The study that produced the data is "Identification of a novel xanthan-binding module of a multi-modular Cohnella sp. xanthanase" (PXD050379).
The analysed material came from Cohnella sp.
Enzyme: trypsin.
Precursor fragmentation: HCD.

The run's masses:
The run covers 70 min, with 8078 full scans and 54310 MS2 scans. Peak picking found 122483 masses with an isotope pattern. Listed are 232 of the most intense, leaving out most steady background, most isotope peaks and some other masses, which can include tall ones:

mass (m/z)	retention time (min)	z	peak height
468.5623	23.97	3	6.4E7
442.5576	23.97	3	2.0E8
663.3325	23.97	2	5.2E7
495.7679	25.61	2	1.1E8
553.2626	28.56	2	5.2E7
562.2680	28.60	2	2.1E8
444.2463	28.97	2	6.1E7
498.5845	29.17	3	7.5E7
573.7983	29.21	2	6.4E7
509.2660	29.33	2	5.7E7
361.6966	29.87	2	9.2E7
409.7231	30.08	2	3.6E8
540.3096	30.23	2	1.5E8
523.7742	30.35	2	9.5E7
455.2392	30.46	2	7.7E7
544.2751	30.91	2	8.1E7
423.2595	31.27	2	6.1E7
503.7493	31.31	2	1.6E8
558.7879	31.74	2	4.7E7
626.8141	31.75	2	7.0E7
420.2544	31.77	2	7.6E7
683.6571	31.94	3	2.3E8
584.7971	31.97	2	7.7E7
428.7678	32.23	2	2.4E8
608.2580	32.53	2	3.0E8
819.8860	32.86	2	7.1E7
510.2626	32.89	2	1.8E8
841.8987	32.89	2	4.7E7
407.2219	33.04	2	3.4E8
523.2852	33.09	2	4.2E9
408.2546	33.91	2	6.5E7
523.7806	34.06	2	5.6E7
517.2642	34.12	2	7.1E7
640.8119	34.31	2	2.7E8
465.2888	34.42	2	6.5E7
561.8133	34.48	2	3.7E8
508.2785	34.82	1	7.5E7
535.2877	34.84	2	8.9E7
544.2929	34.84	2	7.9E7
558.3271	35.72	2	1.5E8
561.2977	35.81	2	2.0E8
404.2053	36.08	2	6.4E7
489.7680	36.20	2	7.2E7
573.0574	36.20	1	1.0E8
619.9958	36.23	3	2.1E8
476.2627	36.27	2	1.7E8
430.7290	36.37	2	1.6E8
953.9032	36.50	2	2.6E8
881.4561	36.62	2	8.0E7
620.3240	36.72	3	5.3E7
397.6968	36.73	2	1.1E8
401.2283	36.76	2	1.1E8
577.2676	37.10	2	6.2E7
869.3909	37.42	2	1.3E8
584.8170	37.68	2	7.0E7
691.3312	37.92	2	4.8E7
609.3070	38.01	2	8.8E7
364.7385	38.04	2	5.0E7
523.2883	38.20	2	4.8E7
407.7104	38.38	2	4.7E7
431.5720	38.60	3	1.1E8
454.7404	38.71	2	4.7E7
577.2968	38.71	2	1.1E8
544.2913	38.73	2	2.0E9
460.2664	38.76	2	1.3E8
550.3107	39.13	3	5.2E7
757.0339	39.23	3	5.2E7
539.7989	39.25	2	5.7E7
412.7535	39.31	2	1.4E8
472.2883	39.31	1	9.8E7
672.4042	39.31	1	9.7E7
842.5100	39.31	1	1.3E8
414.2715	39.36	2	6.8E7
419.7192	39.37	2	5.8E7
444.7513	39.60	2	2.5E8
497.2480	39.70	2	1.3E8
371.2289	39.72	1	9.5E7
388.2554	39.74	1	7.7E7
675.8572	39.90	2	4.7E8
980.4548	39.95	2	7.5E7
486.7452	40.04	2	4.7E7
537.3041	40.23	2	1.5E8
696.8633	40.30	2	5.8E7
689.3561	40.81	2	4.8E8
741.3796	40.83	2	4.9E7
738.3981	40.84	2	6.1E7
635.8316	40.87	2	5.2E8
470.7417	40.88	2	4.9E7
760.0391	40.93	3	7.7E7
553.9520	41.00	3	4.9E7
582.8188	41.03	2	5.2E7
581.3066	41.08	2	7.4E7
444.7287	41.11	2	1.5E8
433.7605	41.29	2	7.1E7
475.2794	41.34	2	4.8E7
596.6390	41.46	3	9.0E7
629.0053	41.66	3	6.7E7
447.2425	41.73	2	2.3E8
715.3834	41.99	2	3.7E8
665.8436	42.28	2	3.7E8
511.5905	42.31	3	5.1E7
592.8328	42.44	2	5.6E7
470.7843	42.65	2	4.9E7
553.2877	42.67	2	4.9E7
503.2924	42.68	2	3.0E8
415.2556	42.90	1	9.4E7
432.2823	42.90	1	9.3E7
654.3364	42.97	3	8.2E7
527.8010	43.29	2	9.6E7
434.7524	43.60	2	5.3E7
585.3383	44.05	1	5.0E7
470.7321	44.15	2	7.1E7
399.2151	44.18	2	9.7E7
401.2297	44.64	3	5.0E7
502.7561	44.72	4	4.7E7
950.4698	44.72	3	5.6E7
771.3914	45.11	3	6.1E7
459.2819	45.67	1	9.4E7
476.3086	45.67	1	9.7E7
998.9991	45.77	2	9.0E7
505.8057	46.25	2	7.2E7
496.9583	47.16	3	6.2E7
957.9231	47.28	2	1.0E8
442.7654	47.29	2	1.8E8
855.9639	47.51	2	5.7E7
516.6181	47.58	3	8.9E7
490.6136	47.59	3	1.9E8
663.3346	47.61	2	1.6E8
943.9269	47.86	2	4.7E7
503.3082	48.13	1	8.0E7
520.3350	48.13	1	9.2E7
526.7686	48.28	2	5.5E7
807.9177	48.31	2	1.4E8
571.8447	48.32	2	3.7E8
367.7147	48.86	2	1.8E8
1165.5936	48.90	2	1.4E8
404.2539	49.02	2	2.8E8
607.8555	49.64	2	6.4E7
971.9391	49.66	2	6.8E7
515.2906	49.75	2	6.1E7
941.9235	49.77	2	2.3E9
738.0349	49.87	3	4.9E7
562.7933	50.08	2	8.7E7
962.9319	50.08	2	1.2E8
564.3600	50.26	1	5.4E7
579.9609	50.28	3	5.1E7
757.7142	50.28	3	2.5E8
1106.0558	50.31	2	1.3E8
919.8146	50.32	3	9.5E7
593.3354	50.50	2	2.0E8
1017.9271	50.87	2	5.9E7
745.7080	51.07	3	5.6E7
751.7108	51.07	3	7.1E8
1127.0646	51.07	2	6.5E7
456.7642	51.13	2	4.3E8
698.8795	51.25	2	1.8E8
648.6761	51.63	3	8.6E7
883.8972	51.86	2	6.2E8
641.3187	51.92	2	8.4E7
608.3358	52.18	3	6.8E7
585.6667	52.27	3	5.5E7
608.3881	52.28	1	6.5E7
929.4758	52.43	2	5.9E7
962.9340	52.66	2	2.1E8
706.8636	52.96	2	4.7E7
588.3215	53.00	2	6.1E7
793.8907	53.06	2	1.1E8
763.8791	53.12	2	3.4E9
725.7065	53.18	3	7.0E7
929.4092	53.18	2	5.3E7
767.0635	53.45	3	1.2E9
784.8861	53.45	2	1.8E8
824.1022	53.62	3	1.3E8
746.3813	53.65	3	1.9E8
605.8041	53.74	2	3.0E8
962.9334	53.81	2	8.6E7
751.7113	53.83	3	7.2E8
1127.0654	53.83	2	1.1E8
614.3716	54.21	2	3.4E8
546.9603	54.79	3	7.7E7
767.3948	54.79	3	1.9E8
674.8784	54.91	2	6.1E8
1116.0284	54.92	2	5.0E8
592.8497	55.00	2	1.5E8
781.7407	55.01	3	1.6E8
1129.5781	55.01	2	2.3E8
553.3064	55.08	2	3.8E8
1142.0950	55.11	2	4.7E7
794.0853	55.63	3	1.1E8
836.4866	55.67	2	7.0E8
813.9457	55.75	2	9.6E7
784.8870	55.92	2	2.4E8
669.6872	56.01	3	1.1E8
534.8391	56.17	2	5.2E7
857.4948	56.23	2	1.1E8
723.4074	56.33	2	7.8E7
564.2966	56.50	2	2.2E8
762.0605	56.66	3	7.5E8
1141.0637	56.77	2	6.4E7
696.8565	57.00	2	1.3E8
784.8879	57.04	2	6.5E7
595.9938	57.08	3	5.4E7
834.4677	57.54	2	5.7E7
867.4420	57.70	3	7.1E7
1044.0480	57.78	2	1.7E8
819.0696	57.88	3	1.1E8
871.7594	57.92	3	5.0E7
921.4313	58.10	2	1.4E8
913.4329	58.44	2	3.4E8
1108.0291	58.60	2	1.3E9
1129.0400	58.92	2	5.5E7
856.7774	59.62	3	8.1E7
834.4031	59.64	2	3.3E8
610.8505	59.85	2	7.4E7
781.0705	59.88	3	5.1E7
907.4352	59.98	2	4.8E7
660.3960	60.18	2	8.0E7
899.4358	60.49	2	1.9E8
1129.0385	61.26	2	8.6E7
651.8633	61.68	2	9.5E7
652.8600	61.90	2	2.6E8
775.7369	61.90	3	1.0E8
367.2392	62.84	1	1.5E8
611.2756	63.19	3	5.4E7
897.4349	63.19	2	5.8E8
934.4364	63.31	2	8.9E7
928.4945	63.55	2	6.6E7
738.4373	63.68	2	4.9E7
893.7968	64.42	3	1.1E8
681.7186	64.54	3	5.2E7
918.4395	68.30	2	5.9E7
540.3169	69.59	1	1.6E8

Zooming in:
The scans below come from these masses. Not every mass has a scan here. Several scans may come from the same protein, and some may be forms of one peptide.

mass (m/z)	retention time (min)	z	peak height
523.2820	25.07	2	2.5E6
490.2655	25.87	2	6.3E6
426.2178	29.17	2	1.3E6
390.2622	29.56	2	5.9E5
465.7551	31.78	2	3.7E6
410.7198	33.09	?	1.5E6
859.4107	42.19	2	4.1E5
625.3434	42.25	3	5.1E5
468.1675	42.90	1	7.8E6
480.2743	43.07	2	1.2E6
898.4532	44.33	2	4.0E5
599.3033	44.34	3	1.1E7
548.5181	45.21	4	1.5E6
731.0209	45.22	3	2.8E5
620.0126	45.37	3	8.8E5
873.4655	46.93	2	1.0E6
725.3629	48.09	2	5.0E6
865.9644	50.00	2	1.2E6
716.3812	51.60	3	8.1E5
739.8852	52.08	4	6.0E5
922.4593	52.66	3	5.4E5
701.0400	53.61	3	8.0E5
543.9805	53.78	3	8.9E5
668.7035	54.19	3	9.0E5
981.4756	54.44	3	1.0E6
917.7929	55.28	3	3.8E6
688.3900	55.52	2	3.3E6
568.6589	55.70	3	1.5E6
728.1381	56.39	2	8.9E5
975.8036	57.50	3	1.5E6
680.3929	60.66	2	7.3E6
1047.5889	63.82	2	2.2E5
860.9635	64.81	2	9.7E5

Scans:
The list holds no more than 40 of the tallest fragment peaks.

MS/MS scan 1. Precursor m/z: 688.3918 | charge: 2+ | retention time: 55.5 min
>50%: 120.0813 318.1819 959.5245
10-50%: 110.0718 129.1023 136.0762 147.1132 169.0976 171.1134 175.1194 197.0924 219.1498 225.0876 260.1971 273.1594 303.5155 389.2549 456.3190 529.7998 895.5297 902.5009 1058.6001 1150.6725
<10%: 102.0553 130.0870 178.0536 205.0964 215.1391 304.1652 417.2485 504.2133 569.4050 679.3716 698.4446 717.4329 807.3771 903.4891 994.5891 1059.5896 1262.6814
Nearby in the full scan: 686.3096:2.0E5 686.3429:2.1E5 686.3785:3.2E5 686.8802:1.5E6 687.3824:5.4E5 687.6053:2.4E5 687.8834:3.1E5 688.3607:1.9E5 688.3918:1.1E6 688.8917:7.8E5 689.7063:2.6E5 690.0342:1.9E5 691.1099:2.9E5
Fragment matches: 147.11 (y1) | 260.20 (y2) | 456.32 (y4) | 569.41 (y5) | 698.44 (y6) | 902.50 (y8) | 959.52 (y9) | 1058.60 (y10) | 529.80 (y10²⁺) | 1262.68 (y12) | 171.11 (b2) | 318.18 (b3) | 417.25 (b4) | 807.38 (b8) | 129.10 (y1-H2O) | 130.09 (y1-NH3) | 895.53 (y9-CH4SO) | 994.59 (y10-CH4SO) | 389.25 (a4) | 205.10 (internal GF) | 304.17 (internal GFV) | 102.06 (imm E) | 120.08 (imm F)
Suggested sequence: IGFVGGM[Oxidation]ELPVIK
How sure: confident, 99%
Could also be: none found
From: BMP family ABC transporter substrate-binding protein (KB449_10020, A0ABT6TEX5, Cohnella hashimotonis)

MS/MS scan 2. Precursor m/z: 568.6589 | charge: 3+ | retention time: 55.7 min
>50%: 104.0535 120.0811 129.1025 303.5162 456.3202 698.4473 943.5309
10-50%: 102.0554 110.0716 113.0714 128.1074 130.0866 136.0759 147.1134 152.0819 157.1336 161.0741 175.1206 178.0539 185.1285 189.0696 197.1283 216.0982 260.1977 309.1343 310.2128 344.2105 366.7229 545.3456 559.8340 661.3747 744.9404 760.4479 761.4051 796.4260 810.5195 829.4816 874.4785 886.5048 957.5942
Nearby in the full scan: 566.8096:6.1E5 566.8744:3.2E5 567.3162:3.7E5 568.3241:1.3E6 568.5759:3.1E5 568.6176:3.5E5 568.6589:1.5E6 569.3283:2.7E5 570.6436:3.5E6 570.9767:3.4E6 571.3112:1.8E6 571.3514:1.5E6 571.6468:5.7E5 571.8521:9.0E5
Fragment matches: 147.11 (y1) | 260.20 (y2) | 456.32 (y4) | 698.45 (y6) | 829.48 (y7) | 886.50 (y8) | 943.53 (y9) | 216.10 (b2) | 661.37 (b6) | 874.48 (b9) | 129.10 (y1-H2O) | 130.09 (y1-NH3) | 161.07 (internal GM-CO) | 189.07 (internal GM) | 197.13 (internal PV) | 310.21 (internal LPV) | 102.06 (imm E) | 104.05 (imm M) | 120.08 (imm F)
Suggested sequence: TNKIGFVGGMELPVIK via the M+1 peak
How sure: confident, 99%
Could also be: none found
From: BMP family ABC transporter substrate-binding protein (KB449_10020, A0ABT6TEX5, Cohnella hashimotonis)

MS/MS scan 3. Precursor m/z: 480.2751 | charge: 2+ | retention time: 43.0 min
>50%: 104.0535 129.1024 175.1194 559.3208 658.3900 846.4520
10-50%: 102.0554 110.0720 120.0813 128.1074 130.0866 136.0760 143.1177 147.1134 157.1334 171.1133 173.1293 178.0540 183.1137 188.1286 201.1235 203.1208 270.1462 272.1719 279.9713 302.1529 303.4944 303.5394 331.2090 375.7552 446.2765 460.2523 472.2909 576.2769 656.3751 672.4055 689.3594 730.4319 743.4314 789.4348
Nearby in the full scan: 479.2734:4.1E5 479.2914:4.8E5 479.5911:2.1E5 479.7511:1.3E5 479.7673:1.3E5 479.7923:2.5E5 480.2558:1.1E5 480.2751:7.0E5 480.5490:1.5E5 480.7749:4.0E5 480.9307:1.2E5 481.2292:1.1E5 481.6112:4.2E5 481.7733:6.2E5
Fragment matches: 175.12 (y1) | 331.21 (y3) | 460.25 (y4) | 559.32 (y5) | 658.39 (y6) | 789.43 (y7) | 846.45 (y8) | 171.11 (b2) | 302.15 (b3) | 143.12 (a2) | 102.06 (imm E) | 104.05 (imm M)
Suggested sequence: IGMVVEGVR
How sure: confident, 99%
Could also be: none found
From: Glycerol-3-phosphate dehydrogenase [NAD(P)+] (gpsA, A0ABT6TFE2, Cohnella hashimotonis)

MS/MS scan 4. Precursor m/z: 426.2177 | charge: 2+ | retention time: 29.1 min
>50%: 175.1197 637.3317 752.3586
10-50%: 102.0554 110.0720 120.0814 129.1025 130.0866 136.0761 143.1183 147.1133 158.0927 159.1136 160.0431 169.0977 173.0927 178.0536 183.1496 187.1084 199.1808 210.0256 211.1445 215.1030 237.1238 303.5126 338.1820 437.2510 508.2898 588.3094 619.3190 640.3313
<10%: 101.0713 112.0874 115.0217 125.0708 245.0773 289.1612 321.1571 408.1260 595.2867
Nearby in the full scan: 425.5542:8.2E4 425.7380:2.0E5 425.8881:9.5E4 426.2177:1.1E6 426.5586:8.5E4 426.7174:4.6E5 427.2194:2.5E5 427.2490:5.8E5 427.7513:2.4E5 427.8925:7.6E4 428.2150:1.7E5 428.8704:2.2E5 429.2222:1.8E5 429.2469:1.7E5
Fragment matches: 175.12 (y1) | 338.18 (y2) | 437.25 (y3) | 508.29 (y4) | 637.33 (y5) | 752.36 (y6) | 215.10 (b2) | 158.09 (y1-NH3) | 321.16 (y2-NH3) | 619.32 (y5-H2O) | 187.11 (a2) | 245.08 (internal DE) | 102.06 (imm E) | 112.09 (imm R-NH3) | 136.08 (imm Y)
Suggested sequence: VDEAVYR
How sure: confident, 99%
Could also be: none found
From: BMP family ABC transporter substrate-binding protein (KB449_10020, A0ABT6TEX5, Cohnella hashimotonis)

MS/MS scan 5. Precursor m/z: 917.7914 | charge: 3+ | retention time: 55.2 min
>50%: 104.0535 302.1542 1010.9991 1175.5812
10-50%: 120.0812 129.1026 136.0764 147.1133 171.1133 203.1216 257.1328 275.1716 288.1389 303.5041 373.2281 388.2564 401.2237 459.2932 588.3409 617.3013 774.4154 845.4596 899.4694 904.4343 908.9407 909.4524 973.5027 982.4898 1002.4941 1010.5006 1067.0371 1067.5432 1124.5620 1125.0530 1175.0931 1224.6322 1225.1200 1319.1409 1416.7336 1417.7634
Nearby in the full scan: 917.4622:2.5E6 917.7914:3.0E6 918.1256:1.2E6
Fragment matches: 147.11 (y1) | 275.17 (y2) | 388.26 (y3) | 459.29 (y4) | 588.34 (y5) | 774.42 (y6) | 845.46 (y7) | 973.50 (y8) | 1010.50 (y18²⁺) | 1067.04 (y19²⁺) | 1124.56 (y20²⁺) | 1175.09 (y21²⁺) | 1224.63 (y22²⁺) | 129.10 (a2) | 104.05 (imm M) | 120.08 (imm F) | 1011.00 (y18²⁺ 13C) | 1067.54 (y19²⁺ 13C)
Suggested sequence: VGM[Oxidation]VTDLGGVNDKSFNQQAWEALQK
How sure: confident, 99%
Could also be: none found
From: BMP family ABC transporter substrate-binding protein (KB449_10020, A0ABT6TEX5, Cohnella hashimotonis)

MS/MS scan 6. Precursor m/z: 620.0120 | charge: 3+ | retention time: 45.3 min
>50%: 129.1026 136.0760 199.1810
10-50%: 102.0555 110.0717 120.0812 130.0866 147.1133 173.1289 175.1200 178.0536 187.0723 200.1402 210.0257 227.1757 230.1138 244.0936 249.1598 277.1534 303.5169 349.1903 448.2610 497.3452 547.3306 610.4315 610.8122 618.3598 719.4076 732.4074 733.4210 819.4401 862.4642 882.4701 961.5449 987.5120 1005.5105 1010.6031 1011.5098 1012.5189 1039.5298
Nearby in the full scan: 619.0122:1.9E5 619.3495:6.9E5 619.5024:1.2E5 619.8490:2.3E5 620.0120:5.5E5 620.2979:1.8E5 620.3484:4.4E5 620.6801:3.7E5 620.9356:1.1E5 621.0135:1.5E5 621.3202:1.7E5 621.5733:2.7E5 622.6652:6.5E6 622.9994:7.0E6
Fragment matches: 147.11 (y1) | 349.19 (y3) | 448.26 (y4) | 547.33 (y5) | 618.36 (y6) | 732.41 (y7) | 819.44 (y8) | 1005.51 (y10) | 497.35 (b5) | 610.43 (b6) | 129.10 (y1-H2O) | 130.09 (y1-NH3) | 200.14 (y2-H2O) | 102.06 (imm E)
Suggested sequence: KVGIVINEGESNAVVMAK
How sure: confident, 99%
Could also be: none found
From: ABC transporter substrate-binding protein (KB449_26775, A0ABT6TNZ4, Cohnella hashimotonis)

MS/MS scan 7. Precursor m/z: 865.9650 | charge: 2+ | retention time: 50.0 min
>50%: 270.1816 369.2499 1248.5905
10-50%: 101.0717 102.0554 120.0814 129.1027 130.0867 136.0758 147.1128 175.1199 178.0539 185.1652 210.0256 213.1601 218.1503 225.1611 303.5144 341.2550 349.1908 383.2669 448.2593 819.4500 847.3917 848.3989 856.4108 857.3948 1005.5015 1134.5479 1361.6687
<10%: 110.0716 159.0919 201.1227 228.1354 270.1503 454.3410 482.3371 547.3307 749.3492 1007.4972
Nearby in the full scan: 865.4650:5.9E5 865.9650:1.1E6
Fragment matches: 147.11 (y1) | 218.15 (y2) | 349.19 (y3) | 448.26 (y4) | 547.33 (y5) | 1005.50 (y10) | 1134.55 (y11) | 1248.59 (y12) | 1361.67 (y13) | 270.18 (b3) | 369.25 (b4) | 482.34 (b5) | 130.09 (y1-NH3) | 201.12 (y2-NH3) | 129.10 (a2) | 341.26 (a4) | 454.34 (a5) | 185.17 (internal IV-CO) | 213.16 (internal IV) | 228.14 (internal IN) | 383.27 (internal GIVI) | 102.06 (imm E)
Suggested sequence: VGIVINEGESNAVVMAK via the M+1 peak
How sure: confident, 99%
Could also be: none found
From: ABC transporter substrate-binding protein (KB449_26775, A0ABT6TNZ4, Cohnella hashimotonis)

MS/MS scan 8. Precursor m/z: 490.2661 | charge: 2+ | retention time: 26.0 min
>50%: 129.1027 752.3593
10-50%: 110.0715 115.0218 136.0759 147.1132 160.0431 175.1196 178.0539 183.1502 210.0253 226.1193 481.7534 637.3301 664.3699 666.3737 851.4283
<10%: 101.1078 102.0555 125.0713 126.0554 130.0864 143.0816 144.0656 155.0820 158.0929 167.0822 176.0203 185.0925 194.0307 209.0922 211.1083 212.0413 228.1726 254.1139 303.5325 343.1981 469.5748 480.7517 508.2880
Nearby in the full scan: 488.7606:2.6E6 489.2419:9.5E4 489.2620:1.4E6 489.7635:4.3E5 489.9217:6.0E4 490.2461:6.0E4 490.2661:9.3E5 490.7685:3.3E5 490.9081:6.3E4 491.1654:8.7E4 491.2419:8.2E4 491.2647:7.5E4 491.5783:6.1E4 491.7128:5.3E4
Relative to scan 4, this peptide measures about 128.10 Da heavier. The peaks in common include scan 4's y1, y4, y5 and y6. Moved by the same mass: scan 4's b2 to 343.20 (b3 here).
Fragment matches: 175.12 (y1) | 508.29 (y4) | 637.33 (y5) | 752.36 (y6) | 851.43 (y7) | 228.17 (b2) | 343.20 (b3) | 158.09 (y1-NH3) | 101.11 (a1) | 481.75 (prec-NH3²⁺) | 102.06 (imm E) | 136.08 (imm Y)
Suggested sequence: KVDEAVYR
How sure: confident, 99%
Could also be: none found
From: BMP family ABC transporter substrate-binding protein (KB449_10020, A0ABT6TEX5, Cohnella hashimotonis)

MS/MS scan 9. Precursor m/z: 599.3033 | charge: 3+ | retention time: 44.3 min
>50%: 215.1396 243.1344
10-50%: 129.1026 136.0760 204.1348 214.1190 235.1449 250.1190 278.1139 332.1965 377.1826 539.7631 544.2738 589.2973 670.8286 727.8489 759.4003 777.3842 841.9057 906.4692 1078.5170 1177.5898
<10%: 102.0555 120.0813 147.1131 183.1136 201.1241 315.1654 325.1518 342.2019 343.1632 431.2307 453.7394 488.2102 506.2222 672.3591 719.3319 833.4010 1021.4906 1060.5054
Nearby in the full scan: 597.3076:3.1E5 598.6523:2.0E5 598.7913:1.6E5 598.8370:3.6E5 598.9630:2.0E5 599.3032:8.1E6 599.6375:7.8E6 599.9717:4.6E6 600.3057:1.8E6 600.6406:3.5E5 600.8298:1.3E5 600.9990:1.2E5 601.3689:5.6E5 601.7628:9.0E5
Fragment matches: 147.11 (y1) | 204.13 (y2) | 332.20 (y3) | 544.27 (y5) | 759.40 (y7) | 906.47 (y8) | 453.74 (y8²⁺) | 1021.49 (y9) | 1078.52 (y10) | 539.76 (y10²⁺) | 1177.59 (y11) | 589.30 (y11²⁺) | 670.83 (y12²⁺) | 727.85 (y13²⁺) | 777.38 (y14²⁺) | 841.91 (y15²⁺) | 243.13 (b2) | 342.20 (b3) | 129.10 (y1-H2O) | 315.17 (y3-NH3) | 1060.51 (y10-H2O) | 719.33 (y13-NH3²⁺) | 215.14 (a2) | 214.12 (internal VN) | 250.12 (internal NY-CO) | 278.11 (internal NY) | 325.15 (internal EVN-H2O) | 343.16 (internal EVN) | 377.18 (internal VNY) | 506.22 (internal EVNY) | 102.06 (imm E) | 120.08 (imm F) | 136.08 (imm Y)
Suggested sequence: IEVNYVGDFSKPDQGK
How sure: confident, 99%
Could also be: none found
From: BMP family ABC transporter substrate-binding protein (KB449_10020, A0ABT6TEX5, Cohnella hashimotonis)

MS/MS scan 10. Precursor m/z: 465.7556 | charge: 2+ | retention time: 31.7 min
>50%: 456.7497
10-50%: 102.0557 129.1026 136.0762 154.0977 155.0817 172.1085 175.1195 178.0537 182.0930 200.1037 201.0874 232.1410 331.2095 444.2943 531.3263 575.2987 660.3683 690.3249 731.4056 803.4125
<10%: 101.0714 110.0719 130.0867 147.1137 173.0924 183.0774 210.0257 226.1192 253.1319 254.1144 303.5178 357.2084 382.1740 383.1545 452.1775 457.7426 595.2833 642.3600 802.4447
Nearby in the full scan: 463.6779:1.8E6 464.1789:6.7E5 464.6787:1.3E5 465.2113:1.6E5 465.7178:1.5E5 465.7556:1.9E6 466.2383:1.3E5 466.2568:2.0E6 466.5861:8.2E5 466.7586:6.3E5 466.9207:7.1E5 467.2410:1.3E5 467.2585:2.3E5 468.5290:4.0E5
Fragment matches: 175.12 (y1) | 232.14 (y2) | 331.21 (y3) | 444.29 (y4) | 531.33 (y5) | 660.37 (y6) | 731.41 (y7) | 802.44 (y8) | 200.10 (b2) | 642.36 (y6-H2O) | 182.09 (b2-H2O) | 183.08 (b2-NH3) | 253.13 (b3-H2O) | 254.11 (b3-NH3) | 382.17 (b4-H2O) | 383.15 (b4-NH3) | 101.07 (a1) | 172.11 (a2) | 456.75 (prec-H2O²⁺) | 173.09 (internal AE-CO) | 201.09 (internal AE) | 102.06 (imm E)
Suggested sequence: QAAESLVGR
How sure: confident, 99%
Could also be: none found
From: ABC transporter substrate-binding protein (KB449_26775, A0ABT6TNZ4, Cohnella hashimotonis)

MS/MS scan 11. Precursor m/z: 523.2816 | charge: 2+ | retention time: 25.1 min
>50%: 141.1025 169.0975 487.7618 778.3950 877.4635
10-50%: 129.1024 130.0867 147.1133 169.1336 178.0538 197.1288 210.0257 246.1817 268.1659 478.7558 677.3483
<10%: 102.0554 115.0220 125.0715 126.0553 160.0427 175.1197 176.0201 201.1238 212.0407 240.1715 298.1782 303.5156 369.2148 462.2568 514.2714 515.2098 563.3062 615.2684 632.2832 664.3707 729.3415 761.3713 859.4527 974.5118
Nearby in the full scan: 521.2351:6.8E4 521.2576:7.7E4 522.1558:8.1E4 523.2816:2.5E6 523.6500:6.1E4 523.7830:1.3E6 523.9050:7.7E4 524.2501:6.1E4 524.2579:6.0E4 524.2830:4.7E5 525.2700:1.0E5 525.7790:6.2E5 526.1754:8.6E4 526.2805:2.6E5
Fragment matches: 147.11 (y1) | 246.18 (y2) | 462.26 (y4) | 563.31 (y5) | 677.35 (y6) | 778.40 (y7) | 877.46 (y8) | 974.51 (y9) | 487.76 (y9²⁺) | 169.10 (b2) | 268.17 (b3) | 369.21 (b4) | 129.10 (y1-H2O) | 130.09 (y1-NH3) | 761.37 (y7-NH3) | 859.45 (y8-H2O) | 478.76 (y9-H2O²⁺) | 141.10 (a2) | 240.17 (a3) | 514.27 (prec-H2O²⁺) | 169.13 (internal PV-CO) | 197.13 (internal PV) | 201.12 (internal VT) | 298.18 (internal PVT) | 102.06 (imm E)
Suggested sequence: APVTNTSEVK
How sure: confident, 99%
Could also be: none found
From: ABC transporter substrate-binding protein (KB449_26775, A0ABT6TNZ4, Cohnella hashimotonis)

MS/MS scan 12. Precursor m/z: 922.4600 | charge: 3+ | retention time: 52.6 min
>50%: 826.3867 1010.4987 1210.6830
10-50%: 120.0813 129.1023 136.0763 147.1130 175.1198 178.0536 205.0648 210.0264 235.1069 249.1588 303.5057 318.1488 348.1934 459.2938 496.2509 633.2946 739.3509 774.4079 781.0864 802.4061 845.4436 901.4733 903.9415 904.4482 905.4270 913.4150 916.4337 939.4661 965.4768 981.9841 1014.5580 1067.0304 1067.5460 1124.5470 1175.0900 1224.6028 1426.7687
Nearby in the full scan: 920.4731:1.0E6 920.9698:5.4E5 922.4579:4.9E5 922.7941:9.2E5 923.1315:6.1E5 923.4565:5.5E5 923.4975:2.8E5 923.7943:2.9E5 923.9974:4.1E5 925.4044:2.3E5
Fragment matches: no assignments
Suggested sequence: unidentified

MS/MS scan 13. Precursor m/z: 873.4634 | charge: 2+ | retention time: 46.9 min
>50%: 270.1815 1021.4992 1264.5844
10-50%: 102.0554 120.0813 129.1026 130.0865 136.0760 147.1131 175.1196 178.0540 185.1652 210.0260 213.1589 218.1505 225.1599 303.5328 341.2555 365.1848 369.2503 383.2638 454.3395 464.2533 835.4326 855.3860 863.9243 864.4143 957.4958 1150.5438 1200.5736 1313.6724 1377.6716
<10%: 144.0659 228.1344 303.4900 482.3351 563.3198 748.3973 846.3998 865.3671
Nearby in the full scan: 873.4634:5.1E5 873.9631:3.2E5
Fragment matches: 147.11 (y1) | 218.15 (y2) | 365.18 (y3) | 464.25 (y4) | 563.32 (y5) | 748.40 (y7) | 835.43 (y8) | 1021.50 (y10) | 1150.54 (y11) | 1264.58 (y12) | 1377.67 (y13) | 270.18 (b3) | 369.25 (b4) | 482.34 (b5) | 130.09 (y1-NH3) | 957.50 (y10-CH4SO) | 1313.67 (y13-CH4SO) | 129.10 (a2) | 341.26 (a4) | 454.34 (a5) | 185.17 (internal IV-CO) | 213.16 (internal IV) | 228.13 (internal IN) | 383.26 (internal GIVI) | 102.06 (imm E)
Suggested sequence: VGIVINEGESNAVVM[Oxidation]AK
How sure: confident, 99%
Could also be: none found
From: ABC transporter substrate-binding protein (KB449_26775, A0ABT6TNZ4, Cohnella hashimotonis)

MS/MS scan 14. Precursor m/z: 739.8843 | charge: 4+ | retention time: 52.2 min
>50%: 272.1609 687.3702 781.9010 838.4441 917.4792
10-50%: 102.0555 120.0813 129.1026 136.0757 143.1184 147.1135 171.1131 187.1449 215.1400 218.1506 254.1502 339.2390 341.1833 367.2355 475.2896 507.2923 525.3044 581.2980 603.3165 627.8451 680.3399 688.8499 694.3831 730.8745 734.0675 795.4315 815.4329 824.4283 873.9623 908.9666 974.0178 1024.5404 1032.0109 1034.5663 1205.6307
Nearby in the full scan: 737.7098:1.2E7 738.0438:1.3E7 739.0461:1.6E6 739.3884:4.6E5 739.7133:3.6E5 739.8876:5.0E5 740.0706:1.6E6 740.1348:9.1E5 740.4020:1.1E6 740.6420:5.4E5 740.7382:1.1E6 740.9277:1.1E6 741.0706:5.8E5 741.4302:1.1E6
Fragment matches: 147.11 (y1) | 581.30 (y5) | 694.38 (y6) | 795.43 (y7) | 815.43 (b14²⁺) | 917.48 (b16²⁺) | 1032.01 (b18²⁺) | 129.10 (y1-H2O) | 908.97 (b16-NH3²⁺) | 102.06 (imm E) | 120.08 (imm F)
Suggested sequence: KVW[Dioxidation]VIGVDKDQSIEFGNDVTLTSM[Oxidation]VK
How sure: doubtful, 30%
Could also be: none found
From: BMP family ABC transporter substrate-binding protein (KB449_10020, A0ABT6TEX5, Cohnella hashimotonis), if the peptide is right

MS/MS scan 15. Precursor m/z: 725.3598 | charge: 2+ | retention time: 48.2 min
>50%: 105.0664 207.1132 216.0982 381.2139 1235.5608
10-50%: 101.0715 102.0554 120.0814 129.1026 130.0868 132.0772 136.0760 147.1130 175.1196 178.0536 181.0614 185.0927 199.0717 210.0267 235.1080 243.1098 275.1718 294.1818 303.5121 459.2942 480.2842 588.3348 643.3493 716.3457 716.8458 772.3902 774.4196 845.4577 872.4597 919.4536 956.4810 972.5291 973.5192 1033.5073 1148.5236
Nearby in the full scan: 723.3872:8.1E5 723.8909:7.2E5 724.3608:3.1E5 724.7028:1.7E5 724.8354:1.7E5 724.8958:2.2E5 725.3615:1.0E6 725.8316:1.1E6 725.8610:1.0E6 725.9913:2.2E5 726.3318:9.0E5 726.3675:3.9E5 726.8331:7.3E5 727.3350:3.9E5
Compared with scan 5, this peptide measures about 1301.65 Da lighter. Shared peaks include scan 5's y1, y2, y4, y5, y6, y7 and y8.
Fragment matches: 147.11 (y1) | 275.17 (y2) | 459.29 (y4) | 588.33 (y5) | 774.42 (y6) | 845.46 (y7) | 973.52 (y8) | 235.11 (b2) | 129.10 (y1-H2O) | 130.09 (y1-NH3) | 956.48 (y8-NH3) | 207.11 (a2) | 716.35 (prec-H2O²⁺) | 716.85 (prec-NH3²⁺) | 101.07 (imm Q) | 102.06 (imm E) | 120.08 (imm F)
Suggested sequence: SFNQQAWEALQK
How sure: confident, 99%
Could also be: none found
From: BMP family ABC transporter substrate-binding protein (KB449_10020, A0ABT6TEX5, Cohnella hashimotonis)

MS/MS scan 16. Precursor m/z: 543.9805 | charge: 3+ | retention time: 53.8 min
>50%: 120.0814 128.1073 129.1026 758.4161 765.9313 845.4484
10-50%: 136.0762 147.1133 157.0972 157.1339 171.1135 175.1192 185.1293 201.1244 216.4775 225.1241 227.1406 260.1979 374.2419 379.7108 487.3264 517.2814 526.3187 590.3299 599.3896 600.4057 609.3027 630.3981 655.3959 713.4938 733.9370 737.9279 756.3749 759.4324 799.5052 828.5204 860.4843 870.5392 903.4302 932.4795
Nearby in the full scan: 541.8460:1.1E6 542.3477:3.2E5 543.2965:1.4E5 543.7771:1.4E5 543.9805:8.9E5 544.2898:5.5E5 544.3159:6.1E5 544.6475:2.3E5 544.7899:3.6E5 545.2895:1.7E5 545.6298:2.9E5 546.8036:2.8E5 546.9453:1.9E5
Fragment matches: 147.11 (y1) | 260.20 (y2) | 374.24 (y3) | 487.33 (y4) | 600.41 (y5) | 713.49 (y6) | 828.52 (y7) | 765.93 (y13²⁺) | 157.10 (b2) | 655.40 (y11-NH3²⁺) | 733.94 (y13-CH4SO²⁺) | 129.10 (a2)
Suggested sequence: VGM[Oxidation]QEKLDLILNLK
How sure: confident, 99%
Could also be: none found
From: ABC transporter substrate-binding protein (KB449_26775, A0ABT6TNZ4, Cohnella hashimotonis)

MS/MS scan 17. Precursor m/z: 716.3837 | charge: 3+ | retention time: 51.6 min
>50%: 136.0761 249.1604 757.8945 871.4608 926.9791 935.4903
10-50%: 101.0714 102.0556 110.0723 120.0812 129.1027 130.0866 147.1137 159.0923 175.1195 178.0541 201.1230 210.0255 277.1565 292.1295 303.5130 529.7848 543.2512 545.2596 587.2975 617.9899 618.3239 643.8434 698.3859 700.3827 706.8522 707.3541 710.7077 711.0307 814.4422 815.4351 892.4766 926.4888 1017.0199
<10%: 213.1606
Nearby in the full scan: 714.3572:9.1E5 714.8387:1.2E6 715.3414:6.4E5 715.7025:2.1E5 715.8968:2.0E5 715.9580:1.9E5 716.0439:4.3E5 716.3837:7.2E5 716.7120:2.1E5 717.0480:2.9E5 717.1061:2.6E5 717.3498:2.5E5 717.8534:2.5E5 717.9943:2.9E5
Fragment matches: 175.12 (y1) | 529.78 (y8²⁺) | 587.30 (y9²⁺) | 643.84 (y10²⁺) | 700.38 (y11²⁺) | 757.89 (y12²⁺) | 814.44 (y13²⁺) | 871.46 (y14²⁺) | 935.49 (y15²⁺) | 1017.02 (y16²⁺) | 277.16 (b2) | 926.49 (y15-H2O²⁺) | 926.98 (y15-NH3²⁺) | 249.16 (a2) | 213.16 (internal VI) | 292.13 (internal YQ) | 543.25 (internal EREQ) | 101.07 (imm Q) | 102.06 (imm E) | 136.08 (imm Y)
Suggested sequence: IYQNLDILDEREQEVIR via the M+1 peak
How sure: confident, 99%
Could also be: none found
From: RNA polymerase sigma factor (sigK, A0ABT6TIQ9, Cohnella hashimotonis)

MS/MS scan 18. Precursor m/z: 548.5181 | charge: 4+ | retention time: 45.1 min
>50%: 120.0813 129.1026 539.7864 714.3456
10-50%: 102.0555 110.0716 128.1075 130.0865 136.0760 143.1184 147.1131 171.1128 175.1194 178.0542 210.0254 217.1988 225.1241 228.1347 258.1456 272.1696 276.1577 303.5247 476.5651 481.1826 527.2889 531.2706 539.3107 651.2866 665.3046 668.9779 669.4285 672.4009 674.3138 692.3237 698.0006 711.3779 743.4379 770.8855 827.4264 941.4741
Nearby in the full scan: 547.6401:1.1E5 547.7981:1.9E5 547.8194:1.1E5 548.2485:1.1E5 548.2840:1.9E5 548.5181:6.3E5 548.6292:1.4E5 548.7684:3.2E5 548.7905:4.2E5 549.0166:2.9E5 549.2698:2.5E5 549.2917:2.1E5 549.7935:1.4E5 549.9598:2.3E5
Fragment matches: 147.11 (y1) | 276.16 (y2) | 714.35 (y12²⁺) | 476.57 (y12³⁺) | 770.89 (y13²⁺) | 674.31 (y17³⁺) | 698.00 (y18³⁺) | 171.11 (b2) | 651.29 (b6) | 129.10 (y1-H2O) | 130.09 (y1-NH3) | 258.15 (y2-H2O) | 143.12 (a2) | 481.18 (internal NDNH) | 102.06 (imm E) | 110.07 (imm H) | 120.08 (imm F)
Suggested sequence: VANDNHLPFFSSDRDTVEK
How sure: fairly confident, 90%
Could also be: none found
From: ABC transporter substrate-binding protein (KB449_26775, A0ABT6TNZ4, Cohnella hashimotonis)

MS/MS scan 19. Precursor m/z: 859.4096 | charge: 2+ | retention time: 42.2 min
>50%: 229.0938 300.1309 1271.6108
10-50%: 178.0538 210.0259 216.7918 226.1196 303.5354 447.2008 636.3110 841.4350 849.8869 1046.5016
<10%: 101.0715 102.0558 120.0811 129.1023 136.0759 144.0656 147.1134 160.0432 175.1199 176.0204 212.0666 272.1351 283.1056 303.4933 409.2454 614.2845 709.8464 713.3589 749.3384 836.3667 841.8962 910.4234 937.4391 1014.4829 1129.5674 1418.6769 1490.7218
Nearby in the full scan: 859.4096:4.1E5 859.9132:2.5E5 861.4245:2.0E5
Fragment matches: 147.11 (y1) | 749.34 (y6) | 836.37 (y7) | 1046.50 (y9) | 1271.61 (y11) | 636.31 (y11²⁺) | 1418.68 (y12) | 709.85 (y12²⁺) | 229.09 (b2) | 300.13 (b3) | 447.20 (b4) | 129.10 (y1-H2O) | 212.07 (b2-NH3) | 283.11 (b3-NH3) | 272.14 (a3) | 226.12 (internal PQ) | 101.07 (imm Q) | 102.06 (imm E) | 120.08 (imm F)
Suggested sequence: NNAFPQPLSEQEESK
How sure: confident, 99%
Could also be: none found
From: RNA polymerase sigma factor (sigK, A0ABT6TIQ9, Cohnella hashimotonis)

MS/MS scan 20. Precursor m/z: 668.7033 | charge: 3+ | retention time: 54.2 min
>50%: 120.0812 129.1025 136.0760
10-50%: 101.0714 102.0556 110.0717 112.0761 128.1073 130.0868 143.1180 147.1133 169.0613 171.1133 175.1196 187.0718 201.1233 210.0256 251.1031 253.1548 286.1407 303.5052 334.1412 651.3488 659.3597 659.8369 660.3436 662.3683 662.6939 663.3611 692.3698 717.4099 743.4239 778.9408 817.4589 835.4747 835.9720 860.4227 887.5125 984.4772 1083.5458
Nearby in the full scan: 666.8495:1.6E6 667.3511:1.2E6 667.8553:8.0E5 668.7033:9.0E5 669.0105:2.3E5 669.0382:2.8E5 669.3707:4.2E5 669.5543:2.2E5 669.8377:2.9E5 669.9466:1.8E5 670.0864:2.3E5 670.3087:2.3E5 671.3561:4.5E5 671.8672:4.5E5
Fragment matches: 147.11 (y1) | 651.35 (y12²⁺) | 743.42 (y14²⁺) | 778.94 (y15²⁺) | 835.47 (y16²⁺) | 187.07 (b2) | 334.14 (b3) | 129.10 (y1-H2O) | 130.09 (y1-NH3) | 169.06 (b2-H2O) | 102.06 (a1) | 662.37 (prec-H2O³⁺) | 662.69 (prec-NH3³⁺) | 120.08 (imm F) | 835.97 (y16²⁺ 13C)
Suggested sequence: EGFIAALKDAGIEEGKNLK via the M+1 peak
How sure: fairly confident, 90%
Could also be: none found
From: ABC transporter substrate-binding protein (KB449_26775, A0ABT6TNZ4, Cohnella hashimotonis)

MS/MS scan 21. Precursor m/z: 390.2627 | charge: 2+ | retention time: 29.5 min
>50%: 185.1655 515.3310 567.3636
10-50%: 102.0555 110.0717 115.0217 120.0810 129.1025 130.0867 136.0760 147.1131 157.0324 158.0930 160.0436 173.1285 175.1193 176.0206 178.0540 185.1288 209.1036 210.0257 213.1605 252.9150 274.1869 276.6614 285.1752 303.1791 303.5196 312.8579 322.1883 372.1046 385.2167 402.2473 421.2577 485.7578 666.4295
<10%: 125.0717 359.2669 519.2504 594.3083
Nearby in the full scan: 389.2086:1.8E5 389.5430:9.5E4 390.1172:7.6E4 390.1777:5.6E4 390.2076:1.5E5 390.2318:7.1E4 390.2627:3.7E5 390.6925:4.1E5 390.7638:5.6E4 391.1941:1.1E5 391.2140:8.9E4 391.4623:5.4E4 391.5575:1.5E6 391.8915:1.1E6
Fragment matches: 147.11 (y1) | 359.27 (y3) | 567.36 (y5) | 666.43 (y6) | 213.16 (b2) | 421.26 (b4) | 129.10 (y1-H2O) | 130.09 (y1-NH3) | 185.17 (a2) | 322.19 (internal AHI) | 110.07 (imm H)
Suggested sequence: LVAHIVK
How sure: tentative, 55%
Could also be: none found
From: RNA polymerase sigma factor (sigK, A0ABT6TIQ9, Cohnella hashimotonis), if the peptide is right

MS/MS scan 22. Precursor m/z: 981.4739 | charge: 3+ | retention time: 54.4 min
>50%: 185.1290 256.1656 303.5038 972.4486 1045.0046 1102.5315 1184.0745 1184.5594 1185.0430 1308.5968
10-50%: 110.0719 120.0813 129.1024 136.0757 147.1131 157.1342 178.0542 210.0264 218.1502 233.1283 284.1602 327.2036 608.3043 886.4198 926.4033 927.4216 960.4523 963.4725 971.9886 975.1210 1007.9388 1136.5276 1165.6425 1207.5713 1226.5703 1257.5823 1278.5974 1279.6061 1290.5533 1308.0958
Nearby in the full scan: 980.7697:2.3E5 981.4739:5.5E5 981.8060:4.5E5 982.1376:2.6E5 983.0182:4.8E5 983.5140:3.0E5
Fragment matches: 147.11 (y1) | 218.15 (y2) | 608.30 (y5) | 1136.53 (y12) | 1207.57 (y13) | 1278.60 (y14) | 1045.00 (y22²⁺) | 1102.53 (y23²⁺) | 1257.58 (y25²⁺) | 1308.10 (y26²⁺) | 185.13 (b2) | 256.17 (b3) | 327.20 (b4) | 960.45 (b20²⁺) | 129.10 (y1-H2O) | 157.13 (a2) | 975.12 (prec-H2O³⁺) | 110.07 (imm H) | 120.08 (imm F) | 136.08 (imm Y) | 1279.61 (y14 13C) | 1308.60 (y26²⁺ 13C)
Suggested sequence: LAAATM[Oxidation]YDGGADIIFHAAGGSGNGVFNEAK via the M+1 peak
How sure: fairly confident, 90%
Could also be: none found
From: BMP family ABC transporter substrate-binding protein (KB449_10020, A0ABT6TEX5, Cohnella hashimotonis)

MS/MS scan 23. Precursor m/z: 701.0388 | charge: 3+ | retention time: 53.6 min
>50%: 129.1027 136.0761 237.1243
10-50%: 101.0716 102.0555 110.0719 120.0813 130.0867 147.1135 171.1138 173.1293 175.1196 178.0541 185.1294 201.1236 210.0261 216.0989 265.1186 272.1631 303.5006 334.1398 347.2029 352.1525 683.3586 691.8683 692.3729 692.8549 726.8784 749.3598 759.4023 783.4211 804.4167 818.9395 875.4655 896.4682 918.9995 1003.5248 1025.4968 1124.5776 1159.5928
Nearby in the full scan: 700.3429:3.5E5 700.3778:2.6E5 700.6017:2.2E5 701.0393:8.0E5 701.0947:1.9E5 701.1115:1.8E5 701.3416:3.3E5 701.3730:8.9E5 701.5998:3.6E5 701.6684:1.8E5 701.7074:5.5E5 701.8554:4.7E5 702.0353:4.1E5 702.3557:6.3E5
Fragment matches: 175.12 (y1) | 347.20 (y3) | 759.40 (y7) | 896.47 (y8) | 1025.50 (y9) | 1124.58 (y10) | 683.36 (y12²⁺) | 726.88 (y13²⁺) | 783.42 (y14²⁺) | 818.94 (y15²⁺) | 919.00 (y17²⁺) | 265.12 (b2) | 352.15 (b3) | 334.14 (b3-H2O) | 237.12 (a2) | 173.13 (internal SI-CO) | 185.13 (internal IA) | 201.12 (internal SI) | 216.10 (internal SQ) | 272.16 (internal SIA) | 101.07 (imm Q) | 102.06 (imm E) | 110.07 (imm H) | 136.08 (imm Y)
Suggested sequence: TYSIAISQIVEHPSLDATR
How sure: confident, 99%
Could also be: none found
From: ABC transporter substrate-binding protein (KB449_26775, A0ABT6TNZ4, Cohnella hashimotonis)

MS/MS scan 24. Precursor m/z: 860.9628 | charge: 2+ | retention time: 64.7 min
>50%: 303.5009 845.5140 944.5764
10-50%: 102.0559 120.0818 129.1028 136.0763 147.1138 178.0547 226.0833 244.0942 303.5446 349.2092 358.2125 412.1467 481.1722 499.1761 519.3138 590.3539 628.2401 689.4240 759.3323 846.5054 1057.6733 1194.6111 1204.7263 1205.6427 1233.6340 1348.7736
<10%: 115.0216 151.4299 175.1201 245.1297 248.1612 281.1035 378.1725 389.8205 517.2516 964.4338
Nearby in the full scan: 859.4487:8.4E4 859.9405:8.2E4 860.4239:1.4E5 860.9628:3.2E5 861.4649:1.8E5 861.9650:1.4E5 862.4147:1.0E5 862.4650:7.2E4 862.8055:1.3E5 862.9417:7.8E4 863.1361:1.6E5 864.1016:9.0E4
Fragment matches: 147.11 (y1) | 248.16 (y2) | 349.21 (y3) | 519.31 (y5) | 590.35 (y6) | 689.42 (y7) | 845.51 (y9) | 944.58 (y10) | 1057.67 (y11) | 1204.73 (y12) | 1348.77 (y14) | 244.09 (b2) | 129.10 (y1-H2O) | 226.08 (b2-H2O) | 412.15 (b4-H2O) | 499.18 (b5-H2O) | 759.33 (b7-H2O) | 102.06 (a1) | 120.08 (imm F)
Suggested sequence: ENEGSFLVGVVAGLTTK
How sure: confident, 99%
Could also be: none found
From: BMP family ABC transporter substrate-binding protein (KB449_10020, A0ABT6TEX5, Cohnella hashimotonis)

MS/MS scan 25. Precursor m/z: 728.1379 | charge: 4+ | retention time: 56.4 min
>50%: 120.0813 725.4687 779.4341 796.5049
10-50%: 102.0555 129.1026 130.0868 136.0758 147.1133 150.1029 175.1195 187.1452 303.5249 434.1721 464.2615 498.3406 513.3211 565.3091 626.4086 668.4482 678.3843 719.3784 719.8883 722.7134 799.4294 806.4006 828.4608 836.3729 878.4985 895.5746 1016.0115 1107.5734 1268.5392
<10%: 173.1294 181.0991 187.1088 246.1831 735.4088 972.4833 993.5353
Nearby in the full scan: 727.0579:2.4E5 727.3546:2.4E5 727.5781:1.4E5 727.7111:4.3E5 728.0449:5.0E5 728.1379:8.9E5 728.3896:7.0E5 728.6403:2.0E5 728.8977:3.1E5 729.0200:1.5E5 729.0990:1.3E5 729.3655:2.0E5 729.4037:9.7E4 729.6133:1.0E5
Fragment matches: 147.11 (y1) | 246.18 (y2) | 464.26 (y4) | 565.31 (y5) | 678.38 (y6) | 779.43 (y7) | 878.50 (y8) | 993.54 (y9) | 1107.57 (y10) | 513.32 (b4) | 626.41 (b5) | 799.43 (b14²⁺) | 1016.01 (b18²⁺) | 129.10 (y1-H2O) | 130.09 (y1-NH3) | 434.17 (internal FGND) | 102.06 (imm E) | 120.08 (imm F)
Suggested sequence: KVWVIGVDKDQSIEFGNDVTLTSMVK via the M+1 peak
How sure: fairly confident, 90%
Could also be: none found
From: BMP family ABC transporter substrate-binding protein (KB449_10020, A0ABT6TEX5, Cohnella hashimotonis)

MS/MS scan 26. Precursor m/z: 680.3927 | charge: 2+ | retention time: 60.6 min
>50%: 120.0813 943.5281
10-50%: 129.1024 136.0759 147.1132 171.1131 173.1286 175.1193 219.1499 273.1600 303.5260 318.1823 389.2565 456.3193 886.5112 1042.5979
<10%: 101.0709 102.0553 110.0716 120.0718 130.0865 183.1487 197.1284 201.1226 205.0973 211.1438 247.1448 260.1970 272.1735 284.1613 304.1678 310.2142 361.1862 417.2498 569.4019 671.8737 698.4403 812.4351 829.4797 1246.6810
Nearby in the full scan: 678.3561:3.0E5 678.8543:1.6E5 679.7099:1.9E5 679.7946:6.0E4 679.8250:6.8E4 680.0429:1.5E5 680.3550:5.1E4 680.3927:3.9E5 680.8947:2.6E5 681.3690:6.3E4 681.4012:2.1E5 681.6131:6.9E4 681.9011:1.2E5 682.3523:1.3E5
Against scan 1, this peptide measures about 16.00 Da lighter. Shared peaks include scan 1's b2, b3, b4, y1, y2, y4, y5 and y6. Shifted by that mass: that scan's y8 to 886.51, y9 to 943.53, y10 to 1042.60, y12 to 1246.68.
Fragment matches: 147.11 (y1) | 260.20 (y2) | 456.32 (y4) | 569.40 (y5) | 698.44 (y6) | 829.48 (y7) | 886.51 (y8) | 943.53 (y9) | 1042.60 (y10) | 1246.68 (y12) | 171.11 (b2) | 318.18 (b3) | 417.25 (b4) | 129.10 (y1-H2O) | 130.09 (y1-NH3) | 389.26 (a4) | 671.87 (prec-NH3²⁺) | 183.15 (internal LP-CO) | 197.13 (internal PV) | 205.10 (internal GF) | 211.14 (internal LP) | 219.15 (internal FV-CO) | 247.14 (internal FV) | 304.17 (internal GFV) | 310.21 (internal LPV) | 361.19 (internal GFVG) | 102.06 (imm E) | 120.08 (imm F)
Suggested sequence: IGFVGGMELPVIK
How sure: confident, 99%
Could also be: none found
From: BMP family ABC transporter substrate-binding protein (KB449_10020, A0ABT6TEX5, Cohnella hashimotonis)

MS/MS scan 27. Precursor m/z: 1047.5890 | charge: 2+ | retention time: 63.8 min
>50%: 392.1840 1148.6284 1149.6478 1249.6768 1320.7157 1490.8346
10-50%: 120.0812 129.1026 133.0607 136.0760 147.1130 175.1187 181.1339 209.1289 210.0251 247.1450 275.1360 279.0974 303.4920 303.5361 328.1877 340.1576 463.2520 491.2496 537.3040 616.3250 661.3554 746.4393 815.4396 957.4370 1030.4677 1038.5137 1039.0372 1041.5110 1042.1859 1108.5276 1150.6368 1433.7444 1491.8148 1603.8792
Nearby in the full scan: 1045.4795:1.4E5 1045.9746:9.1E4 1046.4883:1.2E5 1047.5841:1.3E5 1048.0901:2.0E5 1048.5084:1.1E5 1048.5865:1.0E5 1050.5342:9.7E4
Fragment matches: 147.11 (y1) | 537.30 (y4) | 1148.63 (y11) | 1249.68 (y12) | 1320.72 (y13) | 1490.83 (y15) | 279.10 (b2) | 392.18 (b3) | 491.25 (b4) | 661.36 (b6) | 129.10 (y1-H2O) | 463.25 (a4) | 328.19 (internal DLV) | 136.08 (imm Y)
Suggested sequence: YDLVLGIATPSATALAQYVK
How sure: confident, 99%
Could also be: none found
From: ABC transporter substrate-binding protein (KB449_26775, A0ABT6TNZ4, Cohnella hashimotonis)

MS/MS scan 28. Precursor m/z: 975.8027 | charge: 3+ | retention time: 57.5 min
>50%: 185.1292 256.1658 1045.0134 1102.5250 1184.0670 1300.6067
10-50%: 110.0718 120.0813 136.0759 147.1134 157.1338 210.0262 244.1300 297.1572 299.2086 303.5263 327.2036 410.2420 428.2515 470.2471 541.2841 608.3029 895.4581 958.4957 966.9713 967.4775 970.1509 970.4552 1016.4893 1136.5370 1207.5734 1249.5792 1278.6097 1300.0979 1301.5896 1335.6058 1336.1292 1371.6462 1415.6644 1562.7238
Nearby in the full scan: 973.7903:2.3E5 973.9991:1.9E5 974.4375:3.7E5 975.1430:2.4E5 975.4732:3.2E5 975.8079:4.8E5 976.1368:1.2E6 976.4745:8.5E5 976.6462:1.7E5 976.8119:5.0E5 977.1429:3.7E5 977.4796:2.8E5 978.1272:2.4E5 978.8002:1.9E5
Fragment matches: 147.11 (y1) | 608.30 (y5) | 1136.54 (y12) | 1207.57 (y13) | 1278.61 (y14) | 1415.66 (y15) | 1562.72 (y16) | 1016.49 (y21²⁺) | 1045.01 (y22²⁺) | 1102.53 (y23²⁺) | 1184.07 (y24²⁺) | 1249.58 (y25²⁺) | 1300.10 (y26²⁺) | 1335.61 (y27²⁺) | 185.13 (b2) | 256.17 (b3) | 327.20 (b4) | 428.25 (b5) | 410.24 (b5-H2O) | 541.28 (b6-H2O) | 157.13 (a2) | 299.21 (a4) | 244.13 (internal AAT) | 110.07 (imm H) | 120.08 (imm F) | 136.08 (imm Y) | 1300.61 (y26²⁺ 13C)
Suggested sequence: LAAATMYDGGADIIFHAAGGSGNGVFNEAK
How sure: confident, 99%
Could also be: none found
From: BMP family ABC transporter substrate-binding protein (KB449_10020, A0ABT6TEX5, Cohnella hashimotonis)

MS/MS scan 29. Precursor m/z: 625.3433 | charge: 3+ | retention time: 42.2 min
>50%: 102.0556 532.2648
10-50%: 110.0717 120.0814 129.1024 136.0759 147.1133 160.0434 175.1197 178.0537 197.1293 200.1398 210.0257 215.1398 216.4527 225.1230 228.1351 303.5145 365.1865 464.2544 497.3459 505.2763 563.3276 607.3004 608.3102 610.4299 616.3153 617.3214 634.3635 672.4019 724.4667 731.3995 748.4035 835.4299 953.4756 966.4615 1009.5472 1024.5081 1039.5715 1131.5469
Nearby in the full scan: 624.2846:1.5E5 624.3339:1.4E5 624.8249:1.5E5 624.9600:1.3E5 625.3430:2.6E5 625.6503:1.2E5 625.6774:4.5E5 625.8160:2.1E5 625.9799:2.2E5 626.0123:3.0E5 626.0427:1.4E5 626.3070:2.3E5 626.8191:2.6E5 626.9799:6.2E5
Relative to scan 6, this peptide measures about 15.99 Da heavier. Recurring here: scan 6's b5, b6 and y1. Moved by the same mass: scan 6's y3 to 365.19, y4 to 464.25, y5 to 563.33, y6 to 634.36, y7 to 748.40.
Fragment matches: 147.11 (y1) | 365.19 (y3) | 464.25 (y4) | 563.33 (y5) | 634.36 (y6) | 748.40 (y7) | 835.43 (y8) | 497.35 (b5) | 610.43 (b6) | 724.47 (b7) | 1039.57 (b10) | 129.10 (y1-H2O) | 200.14 (y2-H2O) | 102.06 (imm E)
Suggested sequence: KVGIVINEGESNAVVM[Oxidation]AK
How sure: confident, 99%
Could also be: none found
From: ABC transporter substrate-binding protein (KB449_26775, A0ABT6TNZ4, Cohnella hashimotonis)

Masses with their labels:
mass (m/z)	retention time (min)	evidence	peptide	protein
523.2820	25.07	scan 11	APVTNTSEVK	ABC transporter substrate-binding protein (A0ABT6TNZ4)
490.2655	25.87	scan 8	KVDEAVYR	BMP family ABC transporter substrate-binding protein (A0ABT6TEX5)
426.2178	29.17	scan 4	VDEAVYR	BMP family ABC transporter substrate-binding protein (A0ABT6TEX5)
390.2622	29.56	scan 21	LVAHIVK (uncertain)	sigK, if the peptide is right
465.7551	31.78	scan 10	QAAESLVGR	ABC transporter substrate-binding protein (A0ABT6TNZ4)
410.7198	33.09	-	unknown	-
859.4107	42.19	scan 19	NNAFPQPLSEQEESK	sigK
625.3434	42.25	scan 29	KVGIVINEGESNAVVM[Oxidation]AK	ABC transporter substrate-binding protein (A0ABT6TNZ4)
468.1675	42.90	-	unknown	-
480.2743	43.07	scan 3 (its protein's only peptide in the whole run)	IGMVVEGVR	gpsA (rests on one peptide)
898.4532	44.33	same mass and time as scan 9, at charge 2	IEVNYVGDFSKPDQGK	BMP family ABC transporter substrate-binding protein (A0ABT6TEX5)
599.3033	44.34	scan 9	IEVNYVGDFSKPDQGK	BMP family ABC transporter substrate-binding protein (A0ABT6TEX5)
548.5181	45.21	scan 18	VANDNHLPFFSSDRDTVEK	ABC transporter substrate-binding protein (A0ABT6TNZ4)
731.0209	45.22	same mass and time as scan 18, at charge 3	VANDNHLPFFSSDRDTVEK	ABC transporter substrate-binding protein (A0ABT6TNZ4)
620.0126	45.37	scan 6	KVGIVINEGESNAVVMAK	ABC transporter substrate-binding protein (A0ABT6TNZ4)
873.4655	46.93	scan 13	VGIVINEGESNAVVM[Oxidation]AK	ABC transporter substrate-binding protein (A0ABT6TNZ4)
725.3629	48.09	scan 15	SFNQQAWEALQK	BMP family ABC transporter substrate-binding protein (A0ABT6TEX5)
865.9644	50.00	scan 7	VGIVINEGESNAVVMAK via the M+1 peak	ABC transporter substrate-binding protein (A0ABT6TNZ4)
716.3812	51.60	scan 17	IYQNLDILDEREQEVIR via the M+1 peak	sigK
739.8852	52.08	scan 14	KVW[Dioxidation]VIGVDKDQSIEFGNDVTLTSM[Oxidation]VK (only a guess)	BMP family ABC transporter substrate-binding protein (A0ABT6TEX5), if the peptide is right
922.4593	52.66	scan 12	unknown	-
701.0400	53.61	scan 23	TYSIAISQIVEHPSLDATR	ABC transporter substrate-binding protein (A0ABT6TNZ4)
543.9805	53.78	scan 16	VGM[Oxidation]QEKLDLILNLK	ABC transporter substrate-binding protein (A0ABT6TNZ4)
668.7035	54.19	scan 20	EGFIAALKDAGIEEGKNLK via the M+1 peak	ABC transporter substrate-binding protein (A0ABT6TNZ4)
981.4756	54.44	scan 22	LAAATM[Oxidation]YDGGADIIFHAAGGSGNGVFNEAK via the M+1 peak	BMP family ABC transporter substrate-binding protein (A0ABT6TEX5)
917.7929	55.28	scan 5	VGM[Oxidation]VTDLGGVNDKSFNQQAWEALQK	BMP family ABC transporter substrate-binding protein (A0ABT6TEX5)
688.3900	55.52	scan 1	IGFVGGM[Oxidation]ELPVIK	BMP family ABC transporter substrate-binding protein (A0ABT6TEX5)
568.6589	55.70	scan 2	TNKIGFVGGMELPVIK via the M+1 peak	BMP family ABC transporter substrate-binding protein (A0ABT6TEX5)
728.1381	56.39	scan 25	KVWVIGVDKDQSIEFGNDVTLTSMVK via the M+1 peak	BMP family ABC transporter substrate-binding protein (A0ABT6TEX5)
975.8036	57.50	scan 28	LAAATMYDGGADIIFHAAGGSGNGVFNEAK	BMP family ABC transporter substrate-binding protein (A0ABT6TEX5)
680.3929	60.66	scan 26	IGFVGGMELPVIK	BMP family ABC transporter substrate-binding protein (A0ABT6TEX5)
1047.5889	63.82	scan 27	YDLVLGIATPSATALAQYVK	ABC transporter substrate-binding protein (A0ABT6TNZ4)
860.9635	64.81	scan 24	ENEGSFLVGVVAGLTTK	BMP family ABC transporter substrate-binding protein (A0ABT6TEX5)

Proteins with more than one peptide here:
- Scans 1, 2, 4, 5, 8, 9, 15, 22, 24, 25, 26 and 28: 10 peptides of BMP family ABC transporter substrate-binding protein (KB449_10020, A0ABT6TEX5, Cohnella hashimotonis). These scans cover residues 83-107, 186-218, 237-282 and 290-323 of its 382 residues. Scan 14 may belong here too.
- Scans 6, 7, 10, 11, 13, 16, 18, 20, 23, 27 and 29: 9 peptides of ABC transporter substrate-binding protein (KB449_26775, A0ABT6TNZ4, Cohnella hashimotonis). These scans cover residues 56-93, 118-137, 192-209, 225-243, 265-283 and 319-332 of its 358 residues.
- Scans 17 and 19: 2 peptides of RNA polymerase sigma factor (sigK, A0ABT6TIQ9, Cohnella hashimotonis). These scans cover residues 24-38 and 169-185 of its 234 residues. Scan 21 may belong here too.